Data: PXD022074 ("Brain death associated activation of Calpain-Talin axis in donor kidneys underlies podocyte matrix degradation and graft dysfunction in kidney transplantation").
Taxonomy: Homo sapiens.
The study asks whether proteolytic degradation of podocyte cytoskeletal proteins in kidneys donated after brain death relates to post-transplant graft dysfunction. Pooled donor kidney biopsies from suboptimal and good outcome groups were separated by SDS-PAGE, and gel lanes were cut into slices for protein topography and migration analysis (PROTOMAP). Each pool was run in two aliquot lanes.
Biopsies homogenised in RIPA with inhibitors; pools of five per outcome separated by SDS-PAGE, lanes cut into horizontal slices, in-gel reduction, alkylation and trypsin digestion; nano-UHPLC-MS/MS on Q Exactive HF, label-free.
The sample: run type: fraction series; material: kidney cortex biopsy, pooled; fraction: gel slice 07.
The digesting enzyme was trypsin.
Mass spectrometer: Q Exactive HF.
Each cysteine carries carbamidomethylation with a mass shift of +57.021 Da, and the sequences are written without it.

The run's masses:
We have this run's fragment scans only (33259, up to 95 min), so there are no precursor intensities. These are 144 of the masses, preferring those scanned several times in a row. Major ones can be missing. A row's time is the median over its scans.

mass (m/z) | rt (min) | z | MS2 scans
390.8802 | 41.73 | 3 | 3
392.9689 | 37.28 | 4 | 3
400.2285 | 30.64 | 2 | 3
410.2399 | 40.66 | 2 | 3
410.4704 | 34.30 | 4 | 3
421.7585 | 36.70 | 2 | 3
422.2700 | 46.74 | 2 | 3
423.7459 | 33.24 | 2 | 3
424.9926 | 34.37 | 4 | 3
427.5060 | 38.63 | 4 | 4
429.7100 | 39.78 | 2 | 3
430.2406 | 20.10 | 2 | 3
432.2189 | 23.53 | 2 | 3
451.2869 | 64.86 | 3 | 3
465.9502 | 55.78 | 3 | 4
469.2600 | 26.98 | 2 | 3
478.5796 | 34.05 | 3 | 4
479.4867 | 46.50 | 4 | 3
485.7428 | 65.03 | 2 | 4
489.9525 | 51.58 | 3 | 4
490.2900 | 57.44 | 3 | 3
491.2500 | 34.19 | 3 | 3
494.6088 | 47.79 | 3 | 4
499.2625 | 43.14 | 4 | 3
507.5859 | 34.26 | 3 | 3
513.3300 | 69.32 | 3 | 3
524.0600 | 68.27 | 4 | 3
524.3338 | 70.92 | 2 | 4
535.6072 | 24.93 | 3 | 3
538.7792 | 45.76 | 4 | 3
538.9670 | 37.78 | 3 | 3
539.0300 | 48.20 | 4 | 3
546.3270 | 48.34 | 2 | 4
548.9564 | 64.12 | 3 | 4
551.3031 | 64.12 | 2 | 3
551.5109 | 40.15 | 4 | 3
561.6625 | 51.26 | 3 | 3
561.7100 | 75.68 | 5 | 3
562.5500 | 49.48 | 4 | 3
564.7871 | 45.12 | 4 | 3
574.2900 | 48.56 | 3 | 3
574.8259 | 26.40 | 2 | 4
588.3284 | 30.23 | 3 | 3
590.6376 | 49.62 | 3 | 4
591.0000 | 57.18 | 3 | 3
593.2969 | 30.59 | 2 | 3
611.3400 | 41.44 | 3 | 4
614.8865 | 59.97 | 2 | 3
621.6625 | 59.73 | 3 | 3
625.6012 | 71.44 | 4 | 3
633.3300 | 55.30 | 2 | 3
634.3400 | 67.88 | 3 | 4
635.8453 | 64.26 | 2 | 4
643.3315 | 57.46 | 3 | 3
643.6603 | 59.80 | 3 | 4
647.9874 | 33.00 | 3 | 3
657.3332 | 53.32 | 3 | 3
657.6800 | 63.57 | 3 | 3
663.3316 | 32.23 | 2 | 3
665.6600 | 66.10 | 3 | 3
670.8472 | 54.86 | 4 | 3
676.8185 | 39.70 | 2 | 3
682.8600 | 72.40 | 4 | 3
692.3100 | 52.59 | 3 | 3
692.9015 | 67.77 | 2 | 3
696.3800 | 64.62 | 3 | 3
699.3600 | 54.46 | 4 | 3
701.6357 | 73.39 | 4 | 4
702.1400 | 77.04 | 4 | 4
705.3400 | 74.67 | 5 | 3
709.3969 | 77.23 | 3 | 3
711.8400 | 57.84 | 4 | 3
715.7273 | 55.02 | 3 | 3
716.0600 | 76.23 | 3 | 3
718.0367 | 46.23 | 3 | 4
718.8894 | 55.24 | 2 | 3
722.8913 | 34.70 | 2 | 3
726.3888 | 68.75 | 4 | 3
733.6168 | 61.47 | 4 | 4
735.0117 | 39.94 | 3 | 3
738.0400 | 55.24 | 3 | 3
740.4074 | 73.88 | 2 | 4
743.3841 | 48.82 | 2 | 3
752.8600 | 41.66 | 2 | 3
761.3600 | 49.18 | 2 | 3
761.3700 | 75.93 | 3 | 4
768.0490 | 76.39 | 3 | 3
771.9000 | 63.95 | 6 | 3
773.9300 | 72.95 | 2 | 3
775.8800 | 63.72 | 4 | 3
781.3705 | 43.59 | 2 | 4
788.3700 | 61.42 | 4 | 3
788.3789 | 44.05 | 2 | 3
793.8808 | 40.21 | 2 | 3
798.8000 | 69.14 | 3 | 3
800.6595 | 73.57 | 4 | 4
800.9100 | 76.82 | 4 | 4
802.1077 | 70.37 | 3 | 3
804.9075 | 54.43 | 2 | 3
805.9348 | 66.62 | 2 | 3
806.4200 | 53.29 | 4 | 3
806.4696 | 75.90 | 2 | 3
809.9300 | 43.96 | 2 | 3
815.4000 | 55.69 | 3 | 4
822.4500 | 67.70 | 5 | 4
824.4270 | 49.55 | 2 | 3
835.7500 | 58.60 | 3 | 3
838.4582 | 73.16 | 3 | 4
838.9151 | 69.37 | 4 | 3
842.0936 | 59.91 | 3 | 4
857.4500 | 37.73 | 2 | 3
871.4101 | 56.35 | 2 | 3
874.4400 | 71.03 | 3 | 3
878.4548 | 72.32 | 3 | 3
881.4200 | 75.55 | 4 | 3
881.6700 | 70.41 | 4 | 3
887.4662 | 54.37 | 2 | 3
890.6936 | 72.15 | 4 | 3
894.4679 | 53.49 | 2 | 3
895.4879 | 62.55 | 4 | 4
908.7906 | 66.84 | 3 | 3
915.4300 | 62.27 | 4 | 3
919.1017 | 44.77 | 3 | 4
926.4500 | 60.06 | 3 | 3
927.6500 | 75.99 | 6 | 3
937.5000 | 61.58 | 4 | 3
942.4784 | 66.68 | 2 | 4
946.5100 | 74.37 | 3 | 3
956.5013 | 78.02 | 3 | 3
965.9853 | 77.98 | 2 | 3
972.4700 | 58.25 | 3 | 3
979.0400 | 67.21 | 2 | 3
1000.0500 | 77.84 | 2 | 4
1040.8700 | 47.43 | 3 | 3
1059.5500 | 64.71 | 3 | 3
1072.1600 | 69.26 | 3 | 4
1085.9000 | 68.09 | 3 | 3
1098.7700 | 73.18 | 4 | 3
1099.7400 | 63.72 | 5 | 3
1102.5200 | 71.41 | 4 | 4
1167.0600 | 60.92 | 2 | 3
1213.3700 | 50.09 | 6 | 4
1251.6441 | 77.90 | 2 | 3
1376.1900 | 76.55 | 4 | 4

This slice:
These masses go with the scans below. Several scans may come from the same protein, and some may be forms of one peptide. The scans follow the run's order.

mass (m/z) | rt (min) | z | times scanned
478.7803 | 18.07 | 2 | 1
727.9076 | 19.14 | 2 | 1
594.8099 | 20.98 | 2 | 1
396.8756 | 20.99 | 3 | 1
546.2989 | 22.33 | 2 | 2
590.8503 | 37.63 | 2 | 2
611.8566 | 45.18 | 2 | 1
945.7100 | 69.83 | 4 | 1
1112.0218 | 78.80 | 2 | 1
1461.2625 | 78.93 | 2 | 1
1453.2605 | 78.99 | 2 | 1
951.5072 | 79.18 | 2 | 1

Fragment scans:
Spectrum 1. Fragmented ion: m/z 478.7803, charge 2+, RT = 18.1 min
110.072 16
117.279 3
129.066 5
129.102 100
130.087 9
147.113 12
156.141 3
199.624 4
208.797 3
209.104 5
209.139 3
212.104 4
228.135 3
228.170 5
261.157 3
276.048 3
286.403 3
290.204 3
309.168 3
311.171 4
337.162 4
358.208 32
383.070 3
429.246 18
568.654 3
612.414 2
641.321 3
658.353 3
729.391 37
Proposed peptide: VKAQTAPNK
Estimated confidence: 99%
Annotated peaks: y1-H2O 129.102 | y1-NH3 130.087 | y1 147.113 | int(PN) 212.104 | b2 228.170 | y2 261.157 | y3 358.208 | y4 429.246 | y6-NH3 641.321 | y6 658.353 | y7 729.391

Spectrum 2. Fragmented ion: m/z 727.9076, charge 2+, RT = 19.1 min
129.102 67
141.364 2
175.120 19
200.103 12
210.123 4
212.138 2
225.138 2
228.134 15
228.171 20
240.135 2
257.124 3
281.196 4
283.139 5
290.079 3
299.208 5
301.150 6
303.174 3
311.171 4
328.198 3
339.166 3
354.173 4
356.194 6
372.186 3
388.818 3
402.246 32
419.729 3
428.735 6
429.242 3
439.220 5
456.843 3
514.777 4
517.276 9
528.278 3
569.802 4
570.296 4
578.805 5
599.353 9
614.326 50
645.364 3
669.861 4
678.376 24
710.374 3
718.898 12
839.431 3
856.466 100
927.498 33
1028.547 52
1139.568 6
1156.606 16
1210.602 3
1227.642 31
Against scan 1, the neutral mass is about 498.25 Da heavier. Shared peaks include that scan's b2. Moved by the same mass: that scan's y1 to 645.364 (y5 here), y3 to 856.466 (y7 here), y4 to 927.498 (y8 here), y6 to 1156.606 (y10 here), y7 to 1227.642 (y11 here).
Proposed peptide: VKAQTAPNKDVQR
Estimated confidence: 99%
Annotated peaks: y1 175.120 | int(AQ) 200.103 | int(VQ) 228.134 | b2 228.171 | b3-H2O 281.196 | int(APN) 283.139 | b3 299.208 | int(AQT) 301.150 | y2 303.174 | int(KAQ) 328.198 | int(AQTA) 372.186 | y3 402.246 | y7-H2O++ 419.729 | y7++ 428.735 | y9++ 514.777 | y4 517.276 | y10-H2O++ 569.802 | y10-NH3++ 570.296 | y10++ 578.805 | b6 599.353 | y11++ 614.326 | y5 645.364 | y12-NH3++ 669.861 | y12++ 678.376 | parent-H2O++ 718.898 | y7-NH3 839.431 | y7 856.466 | y8 927.498 | y9 1028.547 | y10-NH3 1139.568 | y10 1156.606 | y11-NH3 1210.602 | y11 1227.642

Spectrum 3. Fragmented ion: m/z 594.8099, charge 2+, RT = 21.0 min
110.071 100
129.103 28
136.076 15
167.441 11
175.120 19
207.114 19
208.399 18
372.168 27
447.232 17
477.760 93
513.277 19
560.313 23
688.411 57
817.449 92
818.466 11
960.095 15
Proposed peptide: YAHEKLNASR
Estimated confidence: 99%
Annotated peaks: imm. H 110.071 | imm. Y 136.076 | y1 175.120 | a2 207.114 | b3 372.168 | y4 447.232 | y8++ 477.760 | y9++ 513.277 | y5 560.313 | y6 688.411 | y7 817.449

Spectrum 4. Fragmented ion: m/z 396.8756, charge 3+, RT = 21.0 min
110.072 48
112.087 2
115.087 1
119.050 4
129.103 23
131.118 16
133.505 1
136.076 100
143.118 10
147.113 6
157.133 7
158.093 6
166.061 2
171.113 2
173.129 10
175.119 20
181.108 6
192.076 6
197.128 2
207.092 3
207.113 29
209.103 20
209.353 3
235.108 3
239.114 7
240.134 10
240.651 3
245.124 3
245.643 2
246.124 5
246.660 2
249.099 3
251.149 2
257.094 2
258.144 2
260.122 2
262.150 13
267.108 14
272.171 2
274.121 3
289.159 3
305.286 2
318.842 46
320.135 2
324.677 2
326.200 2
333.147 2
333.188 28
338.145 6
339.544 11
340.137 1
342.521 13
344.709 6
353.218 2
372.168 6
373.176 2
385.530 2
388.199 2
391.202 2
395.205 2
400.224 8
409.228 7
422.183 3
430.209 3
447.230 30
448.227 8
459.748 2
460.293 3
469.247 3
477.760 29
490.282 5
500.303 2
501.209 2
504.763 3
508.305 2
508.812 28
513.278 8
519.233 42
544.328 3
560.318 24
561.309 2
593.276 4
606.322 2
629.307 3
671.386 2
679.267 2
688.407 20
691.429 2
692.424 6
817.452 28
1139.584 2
The same neutral mass as scan 3, in a different charge state and at about the same time. Recurring here: scan 3's b3, y1, y4, y5, y6, y7, y8++ and y9++.
Proposed peptide: YAHEKLNASR
Estimated confidence: 99%
Annotated peaks: imm. H 110.072 | imm. R-NH3 112.087 | imm. Y 136.076 | y1-NH3 158.093 | y1 175.119 | int(AH-CO) 181.108 | a2 207.113 | int(AH) 209.103 | b2 235.108 | int(HE-CO) 239.114 | int(EK-H2O) 240.134 | y2-NH3 245.124 | int(HE-H2O) 249.099 | int(EK) 258.144 | y2 262.150 | int(HE) 267.108 | y8+++ 318.842 | int(AHE-H2O) 320.135 | y3 333.188 | int(AHE) 338.145 | y9+++ 342.521 | y6++ 344.709 | b3 372.168 | parent-NH3+++ 391.202 | int(HEK) 395.205 | y7-H2O++ 400.224 | y7++ 409.228 | y4-NH3 430.209 | y4 447.230 | y8-NH3++ 469.247 | y8++ 477.760 | b4 501.209 | y9-NH3++ 504.763 | y9++ 513.278 | y5 560.318 | b5 629.307 | y6-NH3 671.386 | y6 688.407 | y7 817.452

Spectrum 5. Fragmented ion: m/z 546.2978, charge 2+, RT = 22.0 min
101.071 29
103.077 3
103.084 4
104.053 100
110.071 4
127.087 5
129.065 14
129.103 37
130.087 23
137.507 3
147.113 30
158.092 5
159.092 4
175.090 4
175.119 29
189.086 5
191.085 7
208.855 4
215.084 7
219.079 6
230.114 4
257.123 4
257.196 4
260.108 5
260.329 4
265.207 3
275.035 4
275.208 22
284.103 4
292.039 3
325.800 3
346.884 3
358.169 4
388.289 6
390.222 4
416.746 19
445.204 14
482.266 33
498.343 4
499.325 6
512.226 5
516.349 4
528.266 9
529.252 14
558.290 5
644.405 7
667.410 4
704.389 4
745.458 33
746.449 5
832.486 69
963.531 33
Proposed peptide: GAMSTQQIKK
Estimated confidence: 99%
Annotated peaks: a2 101.071 | imm. M 104.053 | b2 129.065 | y1-H2O 129.103 | y1-NH3 130.087 | y1 147.113 | int(ST) 189.086 | int(MS-CO) 191.085 | int(MS) 219.079 | int(TQ) 230.114 | int(QQ) 257.123 | y2-H2O 257.196 | b3 260.108 | y2 275.208 | int(TQQ) 358.169 | y3 388.289 | y7++ 416.746 | int(STQQ) 445.204 | y8++ 482.266 | y4-NH3 499.325 | y4 516.349 | y5 644.405 | y6 745.458 | y7 832.486 | y8 963.531

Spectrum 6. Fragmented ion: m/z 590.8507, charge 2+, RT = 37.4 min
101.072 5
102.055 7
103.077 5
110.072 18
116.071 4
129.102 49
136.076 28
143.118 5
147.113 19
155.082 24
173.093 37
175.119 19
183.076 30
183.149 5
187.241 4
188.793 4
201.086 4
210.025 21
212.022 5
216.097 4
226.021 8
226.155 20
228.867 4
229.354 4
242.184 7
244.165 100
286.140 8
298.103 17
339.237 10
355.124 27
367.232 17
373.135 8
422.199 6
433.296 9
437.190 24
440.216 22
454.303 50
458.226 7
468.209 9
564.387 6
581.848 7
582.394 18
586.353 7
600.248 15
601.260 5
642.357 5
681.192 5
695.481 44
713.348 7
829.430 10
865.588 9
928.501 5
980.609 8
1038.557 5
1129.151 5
Proposed peptide: EADGILKPLPK
Estimated confidence: 99%
Annotated peaks: a1 102.055 | y1-H2O 129.102 | y1 147.113 | a2 173.093 | b2-H2O 183.076 | b2 201.086 | y2-H2O 226.155 | int(LK) 242.184 | y2 244.165 | int(DGI) 286.140 | b3-H2O 298.103 | y3-H2O 339.237 | b4-H2O 355.124 | b4 373.135 | y8++ 433.296 | y4 454.303 | b5-H2O 468.209 | parent-H2O++ 581.848 | y5 582.394 | y6 695.481 | y8 865.588 | y9 980.609

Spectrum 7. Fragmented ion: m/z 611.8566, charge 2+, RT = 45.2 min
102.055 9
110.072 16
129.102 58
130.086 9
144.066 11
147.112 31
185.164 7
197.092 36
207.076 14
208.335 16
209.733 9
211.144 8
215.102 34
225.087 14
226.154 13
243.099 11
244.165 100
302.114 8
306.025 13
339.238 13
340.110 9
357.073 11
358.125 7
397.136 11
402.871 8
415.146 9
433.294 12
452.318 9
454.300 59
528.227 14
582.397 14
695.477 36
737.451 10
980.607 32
Against scan 6, the neutral mass is about 42.01 Da heavier. Shared peaks include scan 6's y1, y2, y4, y5, y6, y8++ and y9. Shifted by that mass: scan 6's b2 to 243.099, b4 to 415.146.
Proposed peptide: [+42.0106]-EADGILKPLPK
Estimated confidence: 80%
Annotated peaks: imm. E 102.055 | y1-H2O 129.102 | y1-NH3 130.086 | a1 144.066 | y1 147.112 | int(PL) 211.144 | a2 215.102 | b2-H2O 225.087 | y2-H2O 226.154 | b2 243.099 | y2 244.165 | y3-H2O 339.238 | b3-H2O 340.110 | b3 358.125 | b4-H2O 397.136 | b4 415.146 | y8++ 433.294 | int(ILKP) 452.318 | y4 454.300 | b5 528.227 | y5 582.397 | y6 695.477 | y9 980.607

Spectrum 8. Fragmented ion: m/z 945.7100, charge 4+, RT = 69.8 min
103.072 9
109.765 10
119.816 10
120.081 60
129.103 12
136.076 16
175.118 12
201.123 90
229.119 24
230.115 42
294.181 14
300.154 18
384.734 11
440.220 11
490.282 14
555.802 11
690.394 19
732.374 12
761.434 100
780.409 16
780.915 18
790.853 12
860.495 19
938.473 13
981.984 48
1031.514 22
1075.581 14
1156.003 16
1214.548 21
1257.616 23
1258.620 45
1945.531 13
Proposed peptide: GLEVTDDSPKYNYHLDSSGSYVFENTVATVMALR picked at isotope +1
Estimated confidence: 60%
Annotated peaks: imm. F 120.081 | imm. Y 136.076 | y1 175.118 | int(VT) 201.123 | int(EV) 229.119 | b3 300.154 | y4 490.282 | y6 690.394 | y7 761.434 | y8 860.495 | y10 1075.581 | b21-H2O++ 1156.003 | b22++ 1214.548

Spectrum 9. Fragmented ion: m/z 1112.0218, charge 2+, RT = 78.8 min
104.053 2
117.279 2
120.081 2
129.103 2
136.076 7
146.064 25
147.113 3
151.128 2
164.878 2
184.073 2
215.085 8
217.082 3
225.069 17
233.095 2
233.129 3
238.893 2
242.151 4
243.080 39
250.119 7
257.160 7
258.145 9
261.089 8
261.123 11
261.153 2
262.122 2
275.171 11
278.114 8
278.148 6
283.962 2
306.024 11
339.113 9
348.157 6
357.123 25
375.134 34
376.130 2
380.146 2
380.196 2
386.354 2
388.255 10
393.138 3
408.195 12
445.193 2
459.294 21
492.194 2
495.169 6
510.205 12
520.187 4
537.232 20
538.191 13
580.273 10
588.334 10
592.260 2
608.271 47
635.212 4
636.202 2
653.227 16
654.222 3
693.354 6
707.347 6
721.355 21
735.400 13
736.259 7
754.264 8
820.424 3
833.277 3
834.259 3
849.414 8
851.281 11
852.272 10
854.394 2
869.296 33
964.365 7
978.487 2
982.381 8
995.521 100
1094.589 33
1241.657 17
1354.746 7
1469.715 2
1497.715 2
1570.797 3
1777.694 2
Proposed peptide: [+26.0157]-M[+15.9949]SNYDTDLFVPYFEAIQK
Estimated confidence: 85%
Annotated peaks: imm. M 104.053 | imm. F 120.081 | y1-H2O 129.103 | imm. Y 136.076 | a1 146.064 | y1 147.113 | int(DT) 217.082 | a2 233.095 | int(PY-CO) 233.129 | int(IQ) 242.151 | b2-H2O 243.080 | int(NY-CO) 250.119 | y2-H2O 257.160 | y2-NH3 258.145 | b2 261.089 | int(PY) 261.123 | y2 275.171 | int(NY) 278.114 | int(FEA) 348.157 | b3-H2O 357.123 | b3 375.134 | int(YDT) 380.146 | y3 388.255 | int(NYD) 393.138 | int(PYF) 408.195 | int(DTDL) 445.193 | y4 459.294 | int(YDTD) 495.169 | a4 510.205 | b4-H2O 520.187 | int(PYFE) 537.232 | b4 538.191 | y5 588.334 | int(PYFEA) 608.271 | b5-H2O 635.212 | b5-NH3 636.202 | b5 653.227 | int(PYFEAI) 721.355 | y6 735.400 | b6-H2O 736.259 | b6 754.264 | b7-H2O 851.281 | b7-NH3 852.272 | b7 869.296 | b8-H2O 964.365 | y8-NH3 978.487 | b8 982.381 | y8 995.521 | y9 1094.589 | y10 1241.657 | y11 1354.746 | y13 1570.797

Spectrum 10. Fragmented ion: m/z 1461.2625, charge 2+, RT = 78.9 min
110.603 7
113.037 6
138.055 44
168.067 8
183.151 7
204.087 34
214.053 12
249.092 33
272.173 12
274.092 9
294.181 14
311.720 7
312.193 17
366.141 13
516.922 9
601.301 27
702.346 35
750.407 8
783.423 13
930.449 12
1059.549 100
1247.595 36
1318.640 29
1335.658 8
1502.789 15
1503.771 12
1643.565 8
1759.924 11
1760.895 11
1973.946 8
Proposed peptide: TM[+15.9949]PLTSTSLTIGSLALAGMPFLTGFYSK
Estimated confidence: 90%
Annotated peaks: b2 249.092 | int(PLT-H2O) 294.181 | int(PLT) 312.193 | y5 601.301 | y6 702.346 | b9-H2O 930.449 | y9 1059.549 | y11 1247.595 | y12 1318.640 | y14 1502.789 | y17 1759.924

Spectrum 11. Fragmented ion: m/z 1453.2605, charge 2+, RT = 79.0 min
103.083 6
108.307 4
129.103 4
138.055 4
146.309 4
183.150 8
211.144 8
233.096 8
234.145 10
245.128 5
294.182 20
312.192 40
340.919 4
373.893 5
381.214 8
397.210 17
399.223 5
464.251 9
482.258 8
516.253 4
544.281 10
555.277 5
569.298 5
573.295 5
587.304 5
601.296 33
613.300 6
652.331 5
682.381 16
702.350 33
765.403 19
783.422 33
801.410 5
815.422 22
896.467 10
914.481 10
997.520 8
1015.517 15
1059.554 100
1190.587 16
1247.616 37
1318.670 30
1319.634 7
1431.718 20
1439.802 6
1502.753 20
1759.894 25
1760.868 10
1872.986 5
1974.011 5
Compared with scan 10, this peptide measures about 16.00 Da lighter. Shared peaks include scan 10's y5, y6, y9, y11 and y17.
Proposed peptide: TMPLTSTSLTIGSLALAGMPFLTGFYSK
Estimated confidence: 99%
Annotated peaks: y1-H2O 129.103 | int(PL-CO) 183.150 | int(PL) 211.144 | b2 233.096 | y2 234.145 | int(PF) 245.128 | int(PLT-H2O) 294.182 | int(PLT) 312.192 | y3 397.210 | int(PLTS) 399.223 | b5 544.281 | int(PLTSTS) 587.304 | y5 601.296 | b6-H2O 613.300 | y6 702.350 | y7 815.422 | b9-H2O 914.481 | b10-H2O 1015.517 | y9 1059.554 | y10 1190.587 | y11 1247.616 | y12 1318.670 | y13 1431.718 | y14 1502.753 | y17 1759.894 | y18 1872.986 | y19 1974.011

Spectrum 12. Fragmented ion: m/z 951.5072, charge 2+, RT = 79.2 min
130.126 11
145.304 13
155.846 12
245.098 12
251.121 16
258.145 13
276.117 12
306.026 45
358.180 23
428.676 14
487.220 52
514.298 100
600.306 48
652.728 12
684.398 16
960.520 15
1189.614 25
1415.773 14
Proposed peptide: [+26.0157]-M[+15.9949]ALELLTQEFGIPIER
Estimated confidence: 90%
Annotated peaks: b2 245.098 | b3 358.180 | b4 487.220 | y4 514.298 | b5 600.306 | y6 684.398 | y8 960.520 | y10 1189.614 | y12 1415.773

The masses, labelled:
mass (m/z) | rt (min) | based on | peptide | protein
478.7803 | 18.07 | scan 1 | VKAQTAPNK | AARS1
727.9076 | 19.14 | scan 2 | VKAQTAPNKDVQR | AARS1
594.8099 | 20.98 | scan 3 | YAHEKLNASR | AARS1
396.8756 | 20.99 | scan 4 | YAHEKLNASR | AARS1
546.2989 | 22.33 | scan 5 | GAMSTQQIKK | AARS1
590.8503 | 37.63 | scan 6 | EADGILKPLPK | AARS1
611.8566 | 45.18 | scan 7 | [+42.0106]-EADGILKPLPK (uncertain) | AARS1, if the peptide is right
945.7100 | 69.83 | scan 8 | GLEVTDDSPKYNYHLDSSGSYVFENTVATVMALR picked at isotope +1 (uncertain) | AARS1, if the peptide is right
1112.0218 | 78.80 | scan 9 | [+26.0157]-M[+15.9949]SNYDTDLFVPYFEAIQK | AARS1
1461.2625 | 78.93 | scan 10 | TM[+15.9949]PLTSTSLTIGSLALAGMPFLTGFYSK | MT-ND5
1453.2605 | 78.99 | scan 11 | TMPLTSTSLTIGSLALAGMPFLTGFYSK | MT-ND5
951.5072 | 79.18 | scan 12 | [+26.0157]-M[+15.9949]ALELLTQEFGIPIER | AARS1

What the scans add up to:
- Scans 1, 2, 3, 4, 5, 6, 9 and 12: 7 peptides of Alanine--tRNA ligase, cytoplasmic (AARS1, P49588). These scans cover residues 117-132, 225-235, 255-272, 334-343, 642-651 and 781-793 of its 968 residues. Scans 7 and 8 may belong here too.